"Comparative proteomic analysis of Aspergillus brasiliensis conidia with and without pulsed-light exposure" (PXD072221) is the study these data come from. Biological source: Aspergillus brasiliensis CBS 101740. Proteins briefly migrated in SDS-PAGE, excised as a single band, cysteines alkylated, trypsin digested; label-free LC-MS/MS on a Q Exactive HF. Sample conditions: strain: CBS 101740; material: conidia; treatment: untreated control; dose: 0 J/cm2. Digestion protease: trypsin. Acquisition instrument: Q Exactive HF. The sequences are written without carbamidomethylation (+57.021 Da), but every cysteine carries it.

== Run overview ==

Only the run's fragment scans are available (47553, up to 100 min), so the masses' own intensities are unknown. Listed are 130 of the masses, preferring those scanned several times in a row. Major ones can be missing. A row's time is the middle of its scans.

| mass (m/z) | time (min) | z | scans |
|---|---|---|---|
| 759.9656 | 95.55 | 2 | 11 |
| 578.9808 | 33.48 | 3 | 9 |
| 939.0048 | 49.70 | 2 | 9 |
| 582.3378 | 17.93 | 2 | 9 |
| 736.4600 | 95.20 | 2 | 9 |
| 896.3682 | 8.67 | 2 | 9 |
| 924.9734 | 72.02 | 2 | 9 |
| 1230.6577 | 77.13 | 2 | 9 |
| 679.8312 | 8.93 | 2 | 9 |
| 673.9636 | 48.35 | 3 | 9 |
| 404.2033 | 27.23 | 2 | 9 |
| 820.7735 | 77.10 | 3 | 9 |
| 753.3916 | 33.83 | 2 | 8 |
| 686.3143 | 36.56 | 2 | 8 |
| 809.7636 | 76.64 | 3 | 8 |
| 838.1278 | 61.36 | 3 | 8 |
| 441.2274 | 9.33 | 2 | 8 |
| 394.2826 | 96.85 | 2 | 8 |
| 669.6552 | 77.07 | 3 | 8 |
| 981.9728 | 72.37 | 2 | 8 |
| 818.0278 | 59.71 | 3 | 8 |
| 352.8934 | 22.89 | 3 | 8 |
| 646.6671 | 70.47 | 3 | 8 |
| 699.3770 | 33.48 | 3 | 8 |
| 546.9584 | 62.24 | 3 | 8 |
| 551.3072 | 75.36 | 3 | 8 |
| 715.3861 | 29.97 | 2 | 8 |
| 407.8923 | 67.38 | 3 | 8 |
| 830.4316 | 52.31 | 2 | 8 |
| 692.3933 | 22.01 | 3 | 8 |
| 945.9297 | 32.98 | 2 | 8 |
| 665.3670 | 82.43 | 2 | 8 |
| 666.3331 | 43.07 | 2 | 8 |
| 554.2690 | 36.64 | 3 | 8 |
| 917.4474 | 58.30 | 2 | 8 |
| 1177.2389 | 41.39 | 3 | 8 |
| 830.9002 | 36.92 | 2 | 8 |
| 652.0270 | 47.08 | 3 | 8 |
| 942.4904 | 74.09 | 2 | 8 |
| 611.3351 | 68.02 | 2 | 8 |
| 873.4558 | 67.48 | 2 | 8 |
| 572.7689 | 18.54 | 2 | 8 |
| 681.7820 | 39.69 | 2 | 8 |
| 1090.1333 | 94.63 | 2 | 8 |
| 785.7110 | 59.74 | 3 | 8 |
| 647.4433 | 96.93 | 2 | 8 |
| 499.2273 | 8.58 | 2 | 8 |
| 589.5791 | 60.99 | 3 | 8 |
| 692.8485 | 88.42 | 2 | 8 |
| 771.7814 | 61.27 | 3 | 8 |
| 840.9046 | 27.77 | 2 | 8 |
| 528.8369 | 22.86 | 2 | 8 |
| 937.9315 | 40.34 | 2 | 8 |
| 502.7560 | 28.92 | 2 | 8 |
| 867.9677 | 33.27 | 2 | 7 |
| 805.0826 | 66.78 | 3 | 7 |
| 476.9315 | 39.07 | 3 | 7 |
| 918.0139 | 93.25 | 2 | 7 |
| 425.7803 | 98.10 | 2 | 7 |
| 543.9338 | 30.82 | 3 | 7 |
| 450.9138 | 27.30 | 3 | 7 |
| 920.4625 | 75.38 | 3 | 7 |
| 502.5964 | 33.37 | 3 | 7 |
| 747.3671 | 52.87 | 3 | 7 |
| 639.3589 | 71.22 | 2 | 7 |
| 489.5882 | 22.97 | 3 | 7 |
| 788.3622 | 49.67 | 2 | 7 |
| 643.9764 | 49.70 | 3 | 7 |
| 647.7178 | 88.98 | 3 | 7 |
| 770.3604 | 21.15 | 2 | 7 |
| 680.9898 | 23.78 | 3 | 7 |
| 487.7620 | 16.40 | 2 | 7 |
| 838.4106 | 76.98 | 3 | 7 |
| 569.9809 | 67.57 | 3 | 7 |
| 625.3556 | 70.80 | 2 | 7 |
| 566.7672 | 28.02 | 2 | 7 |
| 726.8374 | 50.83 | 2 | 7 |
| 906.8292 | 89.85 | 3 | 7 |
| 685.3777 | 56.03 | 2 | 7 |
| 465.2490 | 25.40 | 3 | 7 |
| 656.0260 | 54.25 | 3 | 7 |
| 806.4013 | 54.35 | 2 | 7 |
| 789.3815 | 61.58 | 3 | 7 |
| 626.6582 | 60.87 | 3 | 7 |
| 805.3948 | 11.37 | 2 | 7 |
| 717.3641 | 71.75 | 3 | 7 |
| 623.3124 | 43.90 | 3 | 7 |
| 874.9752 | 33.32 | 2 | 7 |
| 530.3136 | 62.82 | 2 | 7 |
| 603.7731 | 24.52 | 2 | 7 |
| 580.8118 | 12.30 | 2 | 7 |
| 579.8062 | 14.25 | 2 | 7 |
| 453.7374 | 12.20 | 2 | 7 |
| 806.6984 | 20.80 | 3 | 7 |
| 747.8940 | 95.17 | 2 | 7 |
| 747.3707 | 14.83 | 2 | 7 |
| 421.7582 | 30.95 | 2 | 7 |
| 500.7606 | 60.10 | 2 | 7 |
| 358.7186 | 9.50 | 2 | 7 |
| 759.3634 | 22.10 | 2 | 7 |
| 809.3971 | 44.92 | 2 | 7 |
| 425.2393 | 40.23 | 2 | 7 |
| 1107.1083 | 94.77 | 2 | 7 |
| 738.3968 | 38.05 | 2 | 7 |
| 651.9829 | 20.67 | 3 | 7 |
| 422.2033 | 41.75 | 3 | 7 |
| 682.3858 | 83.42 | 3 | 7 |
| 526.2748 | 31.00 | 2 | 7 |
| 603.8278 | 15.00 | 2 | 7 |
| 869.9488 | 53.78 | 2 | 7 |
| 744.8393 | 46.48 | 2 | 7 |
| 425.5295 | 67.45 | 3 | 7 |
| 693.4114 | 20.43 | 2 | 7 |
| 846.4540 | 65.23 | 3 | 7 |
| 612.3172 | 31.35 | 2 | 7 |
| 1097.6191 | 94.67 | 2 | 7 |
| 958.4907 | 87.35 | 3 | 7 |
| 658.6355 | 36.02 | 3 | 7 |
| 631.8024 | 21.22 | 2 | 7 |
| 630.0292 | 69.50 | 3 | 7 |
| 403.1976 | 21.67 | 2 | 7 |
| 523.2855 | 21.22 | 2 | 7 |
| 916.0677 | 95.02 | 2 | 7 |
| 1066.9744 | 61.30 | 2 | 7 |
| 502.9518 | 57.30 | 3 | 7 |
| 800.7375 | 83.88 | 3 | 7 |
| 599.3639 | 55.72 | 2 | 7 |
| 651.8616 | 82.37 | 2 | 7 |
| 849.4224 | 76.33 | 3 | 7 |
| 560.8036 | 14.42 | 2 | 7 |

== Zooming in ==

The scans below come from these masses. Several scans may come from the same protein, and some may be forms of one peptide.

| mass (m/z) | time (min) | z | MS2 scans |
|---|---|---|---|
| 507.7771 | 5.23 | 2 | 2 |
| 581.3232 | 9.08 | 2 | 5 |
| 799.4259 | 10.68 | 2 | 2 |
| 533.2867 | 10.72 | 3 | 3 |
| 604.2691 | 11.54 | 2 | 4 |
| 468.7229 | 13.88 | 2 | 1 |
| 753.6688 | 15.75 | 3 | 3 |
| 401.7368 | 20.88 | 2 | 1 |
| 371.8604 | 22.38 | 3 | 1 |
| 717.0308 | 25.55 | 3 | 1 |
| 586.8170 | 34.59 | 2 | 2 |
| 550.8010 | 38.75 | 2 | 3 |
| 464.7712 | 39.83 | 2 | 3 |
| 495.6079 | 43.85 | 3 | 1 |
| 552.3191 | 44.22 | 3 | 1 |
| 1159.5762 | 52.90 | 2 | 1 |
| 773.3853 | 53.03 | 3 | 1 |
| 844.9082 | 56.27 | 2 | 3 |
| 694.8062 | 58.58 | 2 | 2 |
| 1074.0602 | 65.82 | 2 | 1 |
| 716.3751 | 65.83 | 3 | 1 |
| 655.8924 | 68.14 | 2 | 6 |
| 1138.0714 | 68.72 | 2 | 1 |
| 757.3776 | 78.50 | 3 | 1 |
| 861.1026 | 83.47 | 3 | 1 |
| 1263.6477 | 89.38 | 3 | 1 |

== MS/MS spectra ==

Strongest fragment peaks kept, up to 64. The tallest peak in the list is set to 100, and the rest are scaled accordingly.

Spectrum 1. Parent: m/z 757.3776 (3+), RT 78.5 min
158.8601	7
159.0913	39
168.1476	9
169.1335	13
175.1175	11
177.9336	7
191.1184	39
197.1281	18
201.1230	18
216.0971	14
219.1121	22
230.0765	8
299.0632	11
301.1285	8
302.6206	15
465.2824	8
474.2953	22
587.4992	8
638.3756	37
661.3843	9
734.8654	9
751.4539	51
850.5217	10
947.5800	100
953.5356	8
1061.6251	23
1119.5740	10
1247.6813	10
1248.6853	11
Peak annotations:
175.1175	y1
638.3756	y5
751.4539	y6
850.5217	y7
947.5800	y8
474.2953	y8++
1061.6251	y9
1247.6813	y10
219.1121	b2
191.1184	a2
169.1335	int PV-CO
197.1281	int PV
216.0971	int TN
230.0765	int ND
301.1285	int WN
159.0913	imm(W)
1248.6853	y10 13C
Suggested sequence: AFTNMNDDLWNPVLNVHLR via the M+1 peak (85%)
Protein: Peroxisomal hydratase-dehydrogenase-epimerase (ASPBRDRAFT_36029, A0A1L9UYQ0)

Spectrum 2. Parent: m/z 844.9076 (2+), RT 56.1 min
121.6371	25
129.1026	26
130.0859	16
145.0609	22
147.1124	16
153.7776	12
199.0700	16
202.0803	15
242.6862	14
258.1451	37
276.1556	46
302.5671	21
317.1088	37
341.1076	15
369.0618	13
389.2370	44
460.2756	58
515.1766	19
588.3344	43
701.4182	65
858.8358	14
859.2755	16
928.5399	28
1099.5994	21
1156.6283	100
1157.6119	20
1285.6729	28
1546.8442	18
Peak annotations:
147.1124	y1
276.1556	y2
389.2370	y3
460.2756	y4
588.3344	y5
701.4182	y6
928.5399	y8
1099.5994	y10
1156.6283	y11
1285.6729	y12
145.0609	b2
202.0803	b3
317.1088	b4
129.1026	y1-H2O
130.0859	y1-NH3
258.1451	y2-H2O
515.1766	b6-H2O
Suggested sequence: SGGDSEGGNNILQAIEK (99%)
Protein: Peroxisomal hydratase-dehydrogenase-epimerase (ASPBRDRAFT_36029, A0A1L9UYQ0)

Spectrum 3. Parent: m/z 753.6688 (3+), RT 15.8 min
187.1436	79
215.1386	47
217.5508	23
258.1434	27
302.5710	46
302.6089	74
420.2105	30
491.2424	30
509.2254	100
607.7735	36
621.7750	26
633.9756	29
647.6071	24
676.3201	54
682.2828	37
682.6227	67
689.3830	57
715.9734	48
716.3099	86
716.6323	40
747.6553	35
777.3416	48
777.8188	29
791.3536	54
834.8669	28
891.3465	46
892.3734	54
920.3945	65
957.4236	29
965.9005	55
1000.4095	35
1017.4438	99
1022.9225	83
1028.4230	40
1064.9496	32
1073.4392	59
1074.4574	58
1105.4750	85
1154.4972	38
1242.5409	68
Peak annotations:
420.2105	y4
491.2424	y5
676.3201	y7
791.3536	y8
920.3945	y9
1017.4438	y10
509.2254	y10++
1154.4972	y11
777.3416	y15++
834.8669	y16++
892.3734	y17++
965.9005	y18++
1022.9225	y19++
682.2828	y19+++
1073.4392	y20++
715.9734	y20+++
215.1386	b2
1105.4750	b10
1242.5409	b11
621.7750	b11++
258.1434	y2-H2O
1000.4095	y10-NH3
1064.9496	y20-NH3++
187.1436	a2
747.6553	precursor-H2O+++
682.6227	y19+++ 13C
716.3099	y20+++ 13C
Suggested sequence: ITNFDDGRADHPEDGQAGSEK (99%)
Protein: Peroxisomal hydratase-dehydrogenase-epimerase (ASPBRDRAFT_36029, A0A1L9UYQ0)

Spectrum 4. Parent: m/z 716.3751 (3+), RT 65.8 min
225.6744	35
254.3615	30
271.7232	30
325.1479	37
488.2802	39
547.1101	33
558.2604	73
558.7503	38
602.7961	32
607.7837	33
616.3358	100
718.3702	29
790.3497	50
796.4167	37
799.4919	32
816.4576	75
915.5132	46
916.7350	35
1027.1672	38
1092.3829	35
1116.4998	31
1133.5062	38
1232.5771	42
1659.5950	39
Peak annotations:
488.2802	y6
616.3358	y8
816.4576	y10
915.5132	y11
790.3497	b6
1133.5062	b9
1232.5771	b10
1116.4998	b9-NH3
558.2604	b9-H2O++
558.7503	b9-NH3++
607.7837	b10-H2O++
Suggested sequence: [Acetyl]-SELRFDNQTVVVTGAGGGLGK (90%)
Protein: Peroxisomal hydratase-dehydrogenase-epimerase (ASPBRDRAFT_36029, A0A1L9UYQ0)

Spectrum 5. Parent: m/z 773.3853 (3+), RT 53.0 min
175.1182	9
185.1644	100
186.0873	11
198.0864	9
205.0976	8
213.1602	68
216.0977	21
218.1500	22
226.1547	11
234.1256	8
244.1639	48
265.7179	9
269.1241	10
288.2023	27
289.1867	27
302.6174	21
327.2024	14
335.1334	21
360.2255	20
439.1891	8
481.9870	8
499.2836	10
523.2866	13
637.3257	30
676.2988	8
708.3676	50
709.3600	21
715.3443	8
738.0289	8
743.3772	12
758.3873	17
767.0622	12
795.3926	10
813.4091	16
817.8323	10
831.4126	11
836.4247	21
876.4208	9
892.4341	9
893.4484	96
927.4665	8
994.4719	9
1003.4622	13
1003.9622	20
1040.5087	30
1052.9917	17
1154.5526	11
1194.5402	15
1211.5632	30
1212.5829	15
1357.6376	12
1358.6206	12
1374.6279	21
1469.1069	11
Peak annotations:
218.1500	y2
289.1867	y3
360.2255	y4
523.2866	y5
637.3257	y6
708.3676	y7
836.4247	y8
893.4484	y9
1040.5087	y10
1154.5526	y11
1211.5632	y12
1374.6279	y13
213.1602	b2
327.2024	b3
499.2836	b5
831.4126	b9
876.4208	y9-NH3
1194.5402	y12-NH3
1357.6376	y13-NH3
813.4091	b9-H2O
927.4665	b10-NH3
185.1644	a2
186.0873	int GQ
198.0864	int NT-H2O
205.0976	int FG
216.0977	int NT
335.1334	int YGN
Suggested sequence: IVNTASTSGIYGNFGQANYAAAK (99%)
Protein: Peroxisomal hydratase-dehydrogenase-epimerase (ASPBRDRAFT_36029, A0A1L9UYQ0)

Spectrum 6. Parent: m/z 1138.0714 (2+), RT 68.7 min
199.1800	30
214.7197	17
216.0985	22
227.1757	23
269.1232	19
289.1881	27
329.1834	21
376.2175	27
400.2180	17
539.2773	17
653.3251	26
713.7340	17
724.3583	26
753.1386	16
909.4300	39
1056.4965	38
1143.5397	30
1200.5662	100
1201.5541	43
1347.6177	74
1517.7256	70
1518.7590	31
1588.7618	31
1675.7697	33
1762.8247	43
Peak annotations:
289.1881	y3
376.2175	y4
539.2773	y5
653.3251	y6
724.3583	y7
909.4300	y9
1056.4965	y10
1143.5397	y11
1200.5662	y12
1347.6177	y13
1517.7256	y15
1588.7618	y16
1675.7697	y17
1762.8247	y18
227.1757	b2
199.1800	a2
216.0985	int NT
400.2180	int INTA
Suggested sequence: IINTASSAGLFGSFGQANYSAAK (99%)
Protein: Peroxisomal hydratase-dehydrogenase-epimerase (ASPBRDRAFT_36029, A0A1L9UYQ0)

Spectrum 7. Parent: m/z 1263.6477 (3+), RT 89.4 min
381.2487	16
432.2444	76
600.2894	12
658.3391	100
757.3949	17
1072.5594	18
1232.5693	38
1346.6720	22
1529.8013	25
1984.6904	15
Peak annotations:
432.2444	y4
658.3391	y6
757.3949	y7
1072.5594	y10
1232.5693	y11
1529.8013	y14
381.2487	int VAPL
Suggested sequence: TIMPEEMVQAFKPDYVAPLVALLCSDIVPEPSTK (60%)
Protein: Peroxisomal hydratase-dehydrogenase-epimerase (ASPBRDRAFT_36029, A0A1L9UYQ0), if the peptide is right

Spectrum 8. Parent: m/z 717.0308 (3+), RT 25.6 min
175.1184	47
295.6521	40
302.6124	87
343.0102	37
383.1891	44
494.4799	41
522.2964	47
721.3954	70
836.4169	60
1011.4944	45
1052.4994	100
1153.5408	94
Peak annotations:
175.1184	y1
522.2964	y4
721.3954	y6
836.4169	y7
1052.4994	y9
1153.5408	y10
383.1891	int PDAV
Suggested sequence: KPDAVVEEKTSEDQAALYR (90%)
Protein: Peroxisomal hydratase-dehydrogenase-epimerase (ASPBRDRAFT_36029, A0A1L9UYQ0)

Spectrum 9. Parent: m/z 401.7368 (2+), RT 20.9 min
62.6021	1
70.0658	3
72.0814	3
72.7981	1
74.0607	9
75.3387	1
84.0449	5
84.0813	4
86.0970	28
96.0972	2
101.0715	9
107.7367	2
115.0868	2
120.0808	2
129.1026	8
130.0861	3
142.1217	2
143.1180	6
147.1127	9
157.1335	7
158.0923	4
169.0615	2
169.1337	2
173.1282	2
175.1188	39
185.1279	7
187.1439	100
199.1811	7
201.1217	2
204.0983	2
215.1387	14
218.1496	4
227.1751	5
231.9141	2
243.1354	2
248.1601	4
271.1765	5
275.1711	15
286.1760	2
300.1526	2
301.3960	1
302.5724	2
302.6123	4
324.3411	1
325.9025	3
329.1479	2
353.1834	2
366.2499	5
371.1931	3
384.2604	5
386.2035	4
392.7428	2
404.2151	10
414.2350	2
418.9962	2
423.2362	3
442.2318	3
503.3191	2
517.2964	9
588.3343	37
Peak annotations:
147.1127	y1
218.1496	y2
275.1711	y3
404.2151	y4
517.2964	y5
588.3343	y6
215.1387	b2
286.1760	b3
129.1026	y1-H2O
130.0861	y1-NH3
201.1217	y2-NH3
386.2035	y4-H2O
74.0607	a1
187.1439	a2
157.1335	int LA-CO
185.1279	int LA
243.1354	int LE
300.1526	int LEG
371.1931	int ALEG
84.0449	imm(E-H2O)
84.0813	imm(K-NH3)
86.0970	imm(L/I)
Suggested sequence: TLALEGAK (99%)
Protein: Peroxisomal hydratase-dehydrogenase-epimerase (ASPBRDRAFT_36029, A0A1L9UYQ0)

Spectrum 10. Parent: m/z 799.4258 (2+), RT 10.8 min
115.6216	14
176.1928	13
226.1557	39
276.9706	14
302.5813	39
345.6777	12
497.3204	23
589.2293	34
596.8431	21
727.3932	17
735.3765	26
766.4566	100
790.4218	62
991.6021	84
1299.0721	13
Peak annotations:
497.3204	y4
766.4566	y7
991.6021	y9
596.8431	y12++
727.3932	y15++
226.1557	y2-H2O
589.2293	b8-H2O
790.4218	precursor-H2O++
Suggested sequence: GSGGFGGSPKPTAPRPK (90%)
Protein: Peroxisomal hydratase-dehydrogenase-epimerase (ASPBRDRAFT_36029, A0A1L9UYQ0)

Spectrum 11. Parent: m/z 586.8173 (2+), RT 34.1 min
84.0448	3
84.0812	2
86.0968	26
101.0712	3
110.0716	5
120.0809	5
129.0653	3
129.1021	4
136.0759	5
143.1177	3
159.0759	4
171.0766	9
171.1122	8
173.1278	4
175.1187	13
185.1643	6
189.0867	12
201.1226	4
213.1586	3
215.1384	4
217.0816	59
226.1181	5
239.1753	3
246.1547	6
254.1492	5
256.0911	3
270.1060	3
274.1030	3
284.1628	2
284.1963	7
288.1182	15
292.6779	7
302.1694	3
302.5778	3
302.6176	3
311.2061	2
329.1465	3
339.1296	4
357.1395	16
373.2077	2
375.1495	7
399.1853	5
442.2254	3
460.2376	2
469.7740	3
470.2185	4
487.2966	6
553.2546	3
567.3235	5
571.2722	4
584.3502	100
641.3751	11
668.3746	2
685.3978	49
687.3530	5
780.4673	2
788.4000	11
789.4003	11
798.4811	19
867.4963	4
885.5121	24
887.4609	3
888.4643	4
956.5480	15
Peak annotations:
175.1187	y1
246.1547	y2
487.2966	y5
584.3502	y6
292.6779	y6++
685.3978	y7
798.4811	y8
885.5121	y9
956.5480	y10
217.0816	b2
288.1182	b3
375.1495	b4
567.3235	y6-NH3
284.1628	y6-NH3++
668.3746	y7-NH3
780.4673	y8-H2O
867.4963	y9-H2O
469.7740	y10-H2O++
270.1060	b3-H2O
357.1395	b4-H2O
470.2185	b5-H2O
571.2722	b6-H2O
189.0867	a2
101.0712	int GA-CO
129.0653	int GA
159.0759	int AS
173.1278	int SL-CO
201.1226	int SL
215.1384	int LT
226.1181	int PGA
256.0911	int DAS-H2O
274.1030	int DAS
302.1694	int SLT
373.2077	int ASLT
86.0968	imm(L/I)
Suggested sequence: TDASLTPGAIAR (99%)
Protein: Peroxisomal hydratase-dehydrogenase-epimerase (ASPBRDRAFT_36029, A0A1L9UYQ0)
Probably co-isolated: VALVTGGGNGLGR, charge 2, m/z 585.83; its peaks: b2 171.1122, b3 284.1963, y8 687.3530, y9 788.4000, y10 887.4609

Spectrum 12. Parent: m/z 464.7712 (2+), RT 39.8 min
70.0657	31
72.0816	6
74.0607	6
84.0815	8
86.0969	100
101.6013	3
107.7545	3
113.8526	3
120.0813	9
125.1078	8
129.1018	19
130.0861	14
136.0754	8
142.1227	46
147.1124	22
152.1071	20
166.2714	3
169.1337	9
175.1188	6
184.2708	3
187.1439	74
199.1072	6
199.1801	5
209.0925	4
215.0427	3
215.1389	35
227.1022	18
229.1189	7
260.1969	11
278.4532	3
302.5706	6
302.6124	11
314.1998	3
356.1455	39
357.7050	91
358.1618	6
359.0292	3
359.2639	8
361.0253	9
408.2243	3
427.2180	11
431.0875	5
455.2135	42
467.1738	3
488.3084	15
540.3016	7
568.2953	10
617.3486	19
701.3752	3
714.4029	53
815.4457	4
Peak annotations:
147.1124	y1
260.1969	y2
359.2639	y3
488.3084	y4
617.3486	y5
714.4029	y6
357.7050	y6++
815.4457	y7
408.2243	y7++
215.1389	b2
129.1018	y1-H2O
130.0861	y1-NH3
187.1439	a2
199.1072	int TP
209.0925	int PE-H2O
227.1022	int PE
229.1189	int EV
356.1455	int PEE
358.1618	int EEV
455.2135	int PEEV
568.2953	int PEEVL
70.0657	imm(P)
72.0816	imm(V)
74.0607	imm(T)
84.0815	imm(K-NH3)
86.0969	imm(L/I)
Suggested sequence: LTPEEVLK (99%)
Protein: Peroxisomal hydratase-dehydrogenase-epimerase (ASPBRDRAFT_36029, A0A1L9UYQ0)

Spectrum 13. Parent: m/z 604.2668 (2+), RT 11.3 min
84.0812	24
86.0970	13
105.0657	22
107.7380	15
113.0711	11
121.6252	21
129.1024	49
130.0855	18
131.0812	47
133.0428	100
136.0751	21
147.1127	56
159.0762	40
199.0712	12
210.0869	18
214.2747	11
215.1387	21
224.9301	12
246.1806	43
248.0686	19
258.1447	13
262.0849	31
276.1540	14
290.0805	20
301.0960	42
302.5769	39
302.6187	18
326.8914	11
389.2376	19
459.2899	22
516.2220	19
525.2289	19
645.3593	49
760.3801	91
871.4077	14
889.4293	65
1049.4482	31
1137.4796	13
Peak annotations:
147.1127	y1
246.1806	y2
459.2899	y4
645.3593	y6
760.3801	y7
889.4293	y8
1049.4482	y9
525.2289	y9++
159.0762	b2
129.1024	y1-H2O
130.0855	y1-NH3
871.4077	y8-H2O
516.2220	y9-H2O++
301.0960	b3-H2O
131.0812	a2
248.0686	int SC
262.0849	int CE-CO
290.0805	int CE
84.0812	imm(K-NH3)
133.0428	imm(C(cam))
Suggested sequence: ASCEDGENVVK (99%)
Protein: Peroxisomal hydratase-dehydrogenase-epimerase (ASPBRDRAFT_36029, A0A1L9UYQ0)

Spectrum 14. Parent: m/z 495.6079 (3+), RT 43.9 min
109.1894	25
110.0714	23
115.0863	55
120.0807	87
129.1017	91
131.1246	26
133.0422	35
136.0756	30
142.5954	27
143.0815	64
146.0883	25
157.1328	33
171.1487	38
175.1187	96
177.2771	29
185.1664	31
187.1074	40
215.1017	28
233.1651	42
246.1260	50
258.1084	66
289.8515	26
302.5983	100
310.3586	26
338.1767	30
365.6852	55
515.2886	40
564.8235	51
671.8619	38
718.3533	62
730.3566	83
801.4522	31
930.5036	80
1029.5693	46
Peak annotations:
801.4522	y8
930.5036	y9
1029.5693	y10
515.2886	y10++
564.8235	y11++
143.0815	b2
258.1084	b3
129.1017	y1-H2O
187.1074	y2-NH3
115.0863	a2
Suggested sequence: AADVVVEEIRAAGGK (90%)
Protein: Peroxisomal hydratase-dehydrogenase-epimerase (ASPBRDRAFT_36029, A0A1L9UYQ0)

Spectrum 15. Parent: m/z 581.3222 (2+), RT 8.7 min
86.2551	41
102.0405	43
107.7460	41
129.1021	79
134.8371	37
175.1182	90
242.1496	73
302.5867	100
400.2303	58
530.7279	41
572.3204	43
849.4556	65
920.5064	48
Peak annotations:
175.1182	y1
400.2303	y3
849.4556	y7
242.1496	b3
572.3204	precursor-H2O++
Suggested sequence: AAVASYKAPQR (90%)
Protein: Peroxisomal hydratase-dehydrogenase-epimerase (ASPBRDRAFT_36029, A0A1L9UYQ0)

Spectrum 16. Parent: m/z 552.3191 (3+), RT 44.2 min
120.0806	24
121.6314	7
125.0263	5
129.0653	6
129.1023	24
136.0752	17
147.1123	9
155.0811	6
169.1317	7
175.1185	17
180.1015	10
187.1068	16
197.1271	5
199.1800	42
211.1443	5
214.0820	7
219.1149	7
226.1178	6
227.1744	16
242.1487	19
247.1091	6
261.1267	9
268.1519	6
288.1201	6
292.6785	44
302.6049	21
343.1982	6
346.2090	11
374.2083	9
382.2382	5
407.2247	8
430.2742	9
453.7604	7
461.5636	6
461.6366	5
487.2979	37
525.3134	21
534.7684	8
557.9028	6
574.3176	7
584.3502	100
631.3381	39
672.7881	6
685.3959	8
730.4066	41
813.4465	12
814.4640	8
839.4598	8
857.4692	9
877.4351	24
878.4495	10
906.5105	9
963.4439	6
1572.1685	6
Relative to scan 11, this peptide measures about 482.32 Da heavier. Shared peaks include scan 11's y1, y5, y6, y6++ and y7. Moved by the same mass: that scan's b4 to 857.4692 (b9 here).
Peak annotations:
175.1185	y1
430.2742	y4
487.2979	y5
584.3502	y6
292.6785	y6++
685.3959	y7
343.1982	y7++
129.0653	b2
242.1487	b3
857.4692	b9
839.4598	b9-H2O
226.1178	int PGA
288.1201	int TDA
Suggested sequence: GALLKTDASLTPGAIAR (99%)
Protein: Peroxisomal hydratase-dehydrogenase-epimerase (ASPBRDRAFT_36029, A0A1L9UYQ0)

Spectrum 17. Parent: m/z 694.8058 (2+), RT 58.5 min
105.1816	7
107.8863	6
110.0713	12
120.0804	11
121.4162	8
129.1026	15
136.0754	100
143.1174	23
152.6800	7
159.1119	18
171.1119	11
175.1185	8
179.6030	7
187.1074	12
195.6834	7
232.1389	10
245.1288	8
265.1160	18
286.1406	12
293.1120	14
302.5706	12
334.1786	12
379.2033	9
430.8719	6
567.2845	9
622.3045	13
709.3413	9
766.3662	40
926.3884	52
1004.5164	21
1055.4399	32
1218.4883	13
Peak annotations:
175.1185	y1
232.1389	y2
379.2033	y3
622.3045	y5
709.3413	y6
766.3662	y7
926.3884	y8
1055.4399	y9
1218.4883	y10
171.1119	b2
334.1786	b3
143.1174	a2
265.1160	int YE-CO
293.1120	int YE
120.0804	imm(F)
136.0754	imm(Y)
Suggested sequence: GLYECGSGWFGR (99%)
Protein: Peroxisomal hydratase-dehydrogenase-epimerase (ASPBRDRAFT_36029, A0A1L9UYQ0)

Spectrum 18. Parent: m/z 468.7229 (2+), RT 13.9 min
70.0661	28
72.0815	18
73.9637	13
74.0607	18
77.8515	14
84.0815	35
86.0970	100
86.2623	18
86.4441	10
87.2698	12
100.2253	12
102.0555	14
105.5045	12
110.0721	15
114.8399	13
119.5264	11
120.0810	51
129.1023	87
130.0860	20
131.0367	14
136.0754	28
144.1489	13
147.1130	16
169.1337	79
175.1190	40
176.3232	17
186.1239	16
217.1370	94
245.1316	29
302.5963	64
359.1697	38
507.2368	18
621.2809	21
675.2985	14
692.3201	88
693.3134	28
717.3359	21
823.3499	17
Peak annotations:
175.1190	y1
507.2368	y4
621.2809	y5
692.3201	y6
823.3499	y7
245.1316	b2
359.1697	y3-NH3
675.2985	y6-NH3
217.1370	a2
86.0970	imm(L/I)
Suggested sequence: IMANMSNR (99%)
Protein: Peroxisomal hydratase-dehydrogenase-epimerase (ASPBRDRAFT_36029, A0A1L9UYQ0)

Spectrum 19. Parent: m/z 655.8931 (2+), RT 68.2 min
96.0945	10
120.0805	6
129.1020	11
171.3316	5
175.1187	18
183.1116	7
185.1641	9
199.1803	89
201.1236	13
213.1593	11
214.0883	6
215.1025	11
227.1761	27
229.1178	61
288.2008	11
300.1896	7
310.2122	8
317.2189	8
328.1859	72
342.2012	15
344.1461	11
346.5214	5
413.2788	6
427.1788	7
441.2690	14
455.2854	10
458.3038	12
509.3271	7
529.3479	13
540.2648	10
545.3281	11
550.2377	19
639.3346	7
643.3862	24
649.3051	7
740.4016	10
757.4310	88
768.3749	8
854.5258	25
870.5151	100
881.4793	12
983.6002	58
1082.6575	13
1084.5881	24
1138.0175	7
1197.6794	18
Peak annotations:
175.1187	y1
288.2008	y2
458.3038	y4
529.3479	y5
643.3862	y6
757.4310	y7
870.5151	y8
983.6002	y9
1082.6575	y10
1197.6794	y11
229.1178	b2
328.1859	b3
441.2690	b4
740.4016	y7-NH3
201.1236	a2
300.1896	a3
185.1641	int VL-CO
199.1803	int LL-CO
213.1593	int VL
215.1025	int DV
227.1761	int LL
Suggested sequence: IDVLLNNAGILR (99%)
Protein: Peroxisomal hydratase-dehydrogenase-epimerase (ASPBRDRAFT_36029, A0A1L9UYQ0)

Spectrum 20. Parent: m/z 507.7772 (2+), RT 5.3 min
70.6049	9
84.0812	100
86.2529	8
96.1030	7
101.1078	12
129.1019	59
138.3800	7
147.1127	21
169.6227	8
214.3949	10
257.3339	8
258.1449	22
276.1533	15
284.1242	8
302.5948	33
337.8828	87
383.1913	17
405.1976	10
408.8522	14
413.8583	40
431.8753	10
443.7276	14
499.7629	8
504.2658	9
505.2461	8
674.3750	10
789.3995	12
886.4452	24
Peak annotations:
147.1127	y1
276.1533	y2
405.1976	y3
504.2658	y4
674.3750	y6
789.3995	y7
886.4452	y8
443.7276	y8++
129.1019	y1-H2O
258.1449	y2-H2O
101.1078	a1
284.1242	int PDA
383.1913	int PDAV
84.0812	imm(K-NH3)
Suggested sequence: KPDAVVEEK (99%)
Protein: Peroxisomal hydratase-dehydrogenase-epimerase (ASPBRDRAFT_36029, A0A1L9UYQ0)

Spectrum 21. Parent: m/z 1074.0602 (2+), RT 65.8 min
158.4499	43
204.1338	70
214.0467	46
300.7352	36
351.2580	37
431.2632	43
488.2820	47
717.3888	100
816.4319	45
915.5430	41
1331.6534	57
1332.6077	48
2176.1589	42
Peak annotations:
204.1338	y2
431.2632	y5
488.2820	y6
717.3888	y9
1331.6534	b11
Suggested sequence: [Acetyl]-SELRFDNQTVVVTGAGGGLGK (90%)
Protein: Peroxisomal hydratase-dehydrogenase-epimerase (ASPBRDRAFT_36029, A0A1L9UYQ0)

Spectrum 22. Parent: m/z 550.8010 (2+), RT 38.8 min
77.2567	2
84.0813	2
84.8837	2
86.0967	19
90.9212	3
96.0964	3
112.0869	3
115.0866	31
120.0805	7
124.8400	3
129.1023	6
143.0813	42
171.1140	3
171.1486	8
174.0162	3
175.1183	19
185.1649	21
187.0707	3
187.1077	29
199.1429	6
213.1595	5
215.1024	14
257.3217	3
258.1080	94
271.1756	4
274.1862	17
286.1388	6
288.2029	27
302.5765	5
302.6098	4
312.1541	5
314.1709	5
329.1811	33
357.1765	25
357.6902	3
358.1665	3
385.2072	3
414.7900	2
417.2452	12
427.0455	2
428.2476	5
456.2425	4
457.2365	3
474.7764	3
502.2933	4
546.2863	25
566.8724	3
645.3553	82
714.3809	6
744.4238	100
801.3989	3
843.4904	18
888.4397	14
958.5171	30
Compared with scan 14, this peptide measures about 384.21 Da lighter. Shared peaks include that scan's b2 and b3. Moved by the same mass: that scan's y8 to 417.2452 (y3 here), y9 to 546.2863 (y4 here), y10 to 645.3553 (y5 here).
Peak annotations:
175.1183	y1
288.2029	y2
417.2452	y3
546.2863	y4
645.3553	y5
744.4238	y6
843.4904	y7
958.5171	y8
143.0813	b2
258.1080	b3
357.1765	b4
456.2425	b5
271.1756	y2-NH3
115.0866	a2
329.1811	a4
428.2476	a5
171.1486	int VV-CO
187.0707	int AD
187.1077	int DV-CO
199.1429	int VV
215.1024	int DV
286.1388	int ADV
314.1709	int DVV
385.2072	int ADVV
86.0967	imm(L/I)
112.0869	imm(R-NH3)
Suggested sequence: AADVVVEEIR (99%)
Protein: Peroxisomal hydratase-dehydrogenase-epimerase (ASPBRDRAFT_36029, A0A1L9UYQ0)

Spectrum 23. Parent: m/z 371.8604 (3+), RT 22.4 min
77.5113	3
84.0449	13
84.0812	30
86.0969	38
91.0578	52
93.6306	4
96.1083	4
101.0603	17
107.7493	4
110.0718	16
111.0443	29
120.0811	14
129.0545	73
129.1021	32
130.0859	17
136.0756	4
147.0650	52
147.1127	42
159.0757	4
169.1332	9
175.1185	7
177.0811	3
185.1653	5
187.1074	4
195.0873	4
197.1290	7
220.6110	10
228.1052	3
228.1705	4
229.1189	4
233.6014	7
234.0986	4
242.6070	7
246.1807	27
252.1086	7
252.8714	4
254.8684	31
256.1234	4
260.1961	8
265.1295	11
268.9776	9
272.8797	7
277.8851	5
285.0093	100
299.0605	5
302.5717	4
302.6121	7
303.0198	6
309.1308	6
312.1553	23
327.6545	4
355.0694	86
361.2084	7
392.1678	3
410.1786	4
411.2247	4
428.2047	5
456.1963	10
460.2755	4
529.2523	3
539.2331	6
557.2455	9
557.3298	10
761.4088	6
Peak annotations:
147.1127	y1
246.1807	y2
361.2084	y3
460.2755	y4
557.3298	y5
761.4088	y7
159.0757	b2
177.0811	b4++
410.1786	b5
557.2455	b6
327.6545	b7++
129.1021	y1-H2O
130.0859	y1-NH3
228.1705	y2-H2O
392.1678	b5-H2O
539.2331	b6-H2O
529.2523	a6
84.0812	imm(K-NH3)
110.0718	imm(H)
120.0811	imm(F)
Suggested sequence: TGGHGFPVDVK (99%)
Protein: Peroxisomal hydratase-dehydrogenase-epimerase (ASPBRDRAFT_36029, A0A1L9UYQ0)

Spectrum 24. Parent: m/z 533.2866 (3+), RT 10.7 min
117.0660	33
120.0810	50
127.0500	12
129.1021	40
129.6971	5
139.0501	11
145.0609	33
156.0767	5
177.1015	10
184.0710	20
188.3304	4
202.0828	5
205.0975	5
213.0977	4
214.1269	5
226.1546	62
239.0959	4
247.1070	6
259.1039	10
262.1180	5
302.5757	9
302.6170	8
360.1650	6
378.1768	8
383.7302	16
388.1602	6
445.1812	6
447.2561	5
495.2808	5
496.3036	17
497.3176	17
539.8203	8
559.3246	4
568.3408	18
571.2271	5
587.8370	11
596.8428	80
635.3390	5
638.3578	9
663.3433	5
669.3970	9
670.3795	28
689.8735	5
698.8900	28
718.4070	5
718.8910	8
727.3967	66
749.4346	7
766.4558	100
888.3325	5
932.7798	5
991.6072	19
The same neutral mass as scan 10, at another charge and at about the same time. The peaks in common include scan 10's y4, y7, y9, y12++ and y15++.
Peak annotations:
497.3176	y4
669.3970	y6
766.4558	y7
383.7302	y7++
991.6072	y9
496.3036	y9++
539.8203	y10++
568.3408	y11++
596.8428	y12++
670.3795	y13++
698.8900	y14++
727.3967	y15++
145.0609	b2
202.0828	b3
259.1039	b4
129.1021	y1-H2O
226.1546	y2-H2O
749.4346	y7-NH3
559.3246	y11-H2O++
587.8370	y12-H2O++
689.8735	y14-H2O++
718.4070	y15-H2O++
718.8910	y15-NH3++
127.0500	b2-H2O
184.0710	b3-H2O
388.1602	b5-H2O
445.1812	b6-H2O
117.0660	a2
177.1015	int GF-CO
205.0975	int GF
262.1180	int GGF
120.0810	imm(F)
Suggested sequence: GSGGFGGSPKPTAPRPK (99%)
Protein: Peroxisomal hydratase-dehydrogenase-epimerase (ASPBRDRAFT_36029, A0A1L9UYQ0)

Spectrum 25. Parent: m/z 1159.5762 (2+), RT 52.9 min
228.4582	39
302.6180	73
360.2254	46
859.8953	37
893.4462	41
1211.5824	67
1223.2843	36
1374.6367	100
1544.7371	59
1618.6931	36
The same neutral mass as scan 5, in a different charge state and at about the same time. Recurring here: that scan's y4, y9, y12 and y13.
Peak annotations:
360.2254	y4
893.4462	y9
1211.5824	y12
1374.6367	y13
1544.7371	y15
Suggested sequence: IVNTASTSGIYGNFGQANYAAAK (60%)
Protein: Peroxisomal hydratase-dehydrogenase-epimerase (ASPBRDRAFT_36029, A0A1L9UYQ0), if the peptide is right

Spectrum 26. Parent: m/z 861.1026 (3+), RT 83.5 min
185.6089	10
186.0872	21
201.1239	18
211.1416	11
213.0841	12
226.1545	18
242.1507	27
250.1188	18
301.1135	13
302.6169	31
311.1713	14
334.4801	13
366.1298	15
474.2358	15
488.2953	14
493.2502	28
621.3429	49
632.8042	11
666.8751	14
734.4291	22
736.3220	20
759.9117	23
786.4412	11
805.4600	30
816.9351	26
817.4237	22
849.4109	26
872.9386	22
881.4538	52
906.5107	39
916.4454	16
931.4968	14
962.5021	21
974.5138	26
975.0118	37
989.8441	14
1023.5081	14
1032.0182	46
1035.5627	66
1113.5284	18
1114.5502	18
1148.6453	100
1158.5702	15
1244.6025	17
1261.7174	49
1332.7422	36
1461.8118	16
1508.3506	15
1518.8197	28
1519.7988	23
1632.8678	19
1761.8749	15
Peak annotations:
493.2502	y4
621.3429	y5
311.1713	y5++
734.4291	y6
805.4600	y7
906.5107	y8
1035.5627	y9
1148.6453	y10
1261.7174	y11
1332.7422	y12
666.8751	y12++
1461.8118	y13
1518.8197	y14
759.9117	y14++
1632.8678	y15
816.9351	y15++
1761.8749	y16
881.4538	y16++
974.5138	y18++
1032.0182	y19++
1113.5284	y20++
242.1507	b3
872.9386	y16-NH3++
1023.5081	y19-NH3++
186.0872	int AN
301.1135	int ENG
366.1298	int YDS
975.0118	y18++ 13C
Suggested sequence: AVANYDSVENGEAIIETAIKNFGR (99%)
Protein: Peroxisomal hydratase-dehydrogenase-epimerase (ASPBRDRAFT_36029, A0A1L9UYQ0)

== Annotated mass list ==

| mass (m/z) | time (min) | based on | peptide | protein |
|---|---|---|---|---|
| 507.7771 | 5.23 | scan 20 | KPDAVVEEK | Peroxisomal hydratase-dehydrogenase-epimerase (A0A1L9UYQ0) |
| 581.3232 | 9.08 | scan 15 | AAVASYKAPQR | Peroxisomal hydratase-dehydrogenase-epimerase (A0A1L9UYQ0) |
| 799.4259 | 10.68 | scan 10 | GSGGFGGSPKPTAPRPK | Peroxisomal hydratase-dehydrogenase-epimerase (A0A1L9UYQ0) |
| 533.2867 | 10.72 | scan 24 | GSGGFGGSPKPTAPRPK | Peroxisomal hydratase-dehydrogenase-epimerase (A0A1L9UYQ0) |
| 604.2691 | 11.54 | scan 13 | ASCEDGENVVK | Peroxisomal hydratase-dehydrogenase-epimerase (A0A1L9UYQ0) |
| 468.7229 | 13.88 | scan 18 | IMANMSNR | Peroxisomal hydratase-dehydrogenase-epimerase (A0A1L9UYQ0) |
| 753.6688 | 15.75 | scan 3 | ITNFDDGRADHPEDGQAGSEK | Peroxisomal hydratase-dehydrogenase-epimerase (A0A1L9UYQ0) |
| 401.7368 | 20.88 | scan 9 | TLALEGAK | Peroxisomal hydratase-dehydrogenase-epimerase (A0A1L9UYQ0) |
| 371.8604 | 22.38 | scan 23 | TGGHGFPVDVK | Peroxisomal hydratase-dehydrogenase-epimerase (A0A1L9UYQ0) |
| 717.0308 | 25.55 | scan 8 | KPDAVVEEKTSEDQAALYR | Peroxisomal hydratase-dehydrogenase-epimerase (A0A1L9UYQ0) |
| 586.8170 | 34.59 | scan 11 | TDASLTPGAIAR | Peroxisomal hydratase-dehydrogenase-epimerase (A0A1L9UYQ0) |
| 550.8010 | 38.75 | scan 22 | AADVVVEEIR | Peroxisomal hydratase-dehydrogenase-epimerase (A0A1L9UYQ0) |
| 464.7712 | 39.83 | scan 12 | LTPEEVLK | Peroxisomal hydratase-dehydrogenase-epimerase (A0A1L9UYQ0) |
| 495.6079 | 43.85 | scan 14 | AADVVVEEIRAAGGK | Peroxisomal hydratase-dehydrogenase-epimerase (A0A1L9UYQ0) |
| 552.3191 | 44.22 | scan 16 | GALLKTDASLTPGAIAR | Peroxisomal hydratase-dehydrogenase-epimerase (A0A1L9UYQ0) |
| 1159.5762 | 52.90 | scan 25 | IVNTASTSGIYGNFGQANYAAAK (uncertain) | Peroxisomal hydratase-dehydrogenase-epimerase (A0A1L9UYQ0), if the peptide is right |
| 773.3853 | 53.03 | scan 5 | IVNTASTSGIYGNFGQANYAAAK | Peroxisomal hydratase-dehydrogenase-epimerase (A0A1L9UYQ0) |
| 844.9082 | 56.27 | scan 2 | SGGDSEGGNNILQAIEK | Peroxisomal hydratase-dehydrogenase-epimerase (A0A1L9UYQ0) |
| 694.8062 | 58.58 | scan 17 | GLYECGSGWFGR | Peroxisomal hydratase-dehydrogenase-epimerase (A0A1L9UYQ0) |
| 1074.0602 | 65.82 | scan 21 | [Acetyl]-SELRFDNQTVVVTGAGGGLGK | Peroxisomal hydratase-dehydrogenase-epimerase (A0A1L9UYQ0) |
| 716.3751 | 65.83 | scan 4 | [Acetyl]-SELRFDNQTVVVTGAGGGLGK | Peroxisomal hydratase-dehydrogenase-epimerase (A0A1L9UYQ0) |
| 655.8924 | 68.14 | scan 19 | IDVLLNNAGILR | Peroxisomal hydratase-dehydrogenase-epimerase (A0A1L9UYQ0) |
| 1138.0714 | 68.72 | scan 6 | IINTASSAGLFGSFGQANYSAAK | Peroxisomal hydratase-dehydrogenase-epimerase (A0A1L9UYQ0) |
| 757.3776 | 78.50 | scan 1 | AFTNMNDDLWNPVLNVHLR via the M+1 peak | Peroxisomal hydratase-dehydrogenase-epimerase (A0A1L9UYQ0) |
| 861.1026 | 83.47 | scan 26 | AVANYDSVENGEAIIETAIKNFGR | Peroxisomal hydratase-dehydrogenase-epimerase (A0A1L9UYQ0) |
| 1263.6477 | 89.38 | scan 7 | TIMPEEMVQAFKPDYVAPLVALLCSDIVPEPSTK (uncertain) | Peroxisomal hydratase-dehydrogenase-epimerase (A0A1L9UYQ0), if the peptide is right |

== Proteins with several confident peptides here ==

- Scans 1, 2, 3, 4, 5, 6, 8, 9, 10, 11, 12, 13, 14, 15, 16, 17, 18, 19, 20, 21, 22, 23, 24 and 26: 22 peptides of Peroxisomal hydratase-dehydrogenase-epimerase (ASPBRDRAFT_36029, A0A1L9UYQ0). These scans cover residues 2-22, 53-103, 145-167, 254-270, 367-377, 400-418, 439-461, 470-477, 530-541, 547-565, 570-615 and 753-799 of its 901 residues. Scans 7 and 25 may belong here too.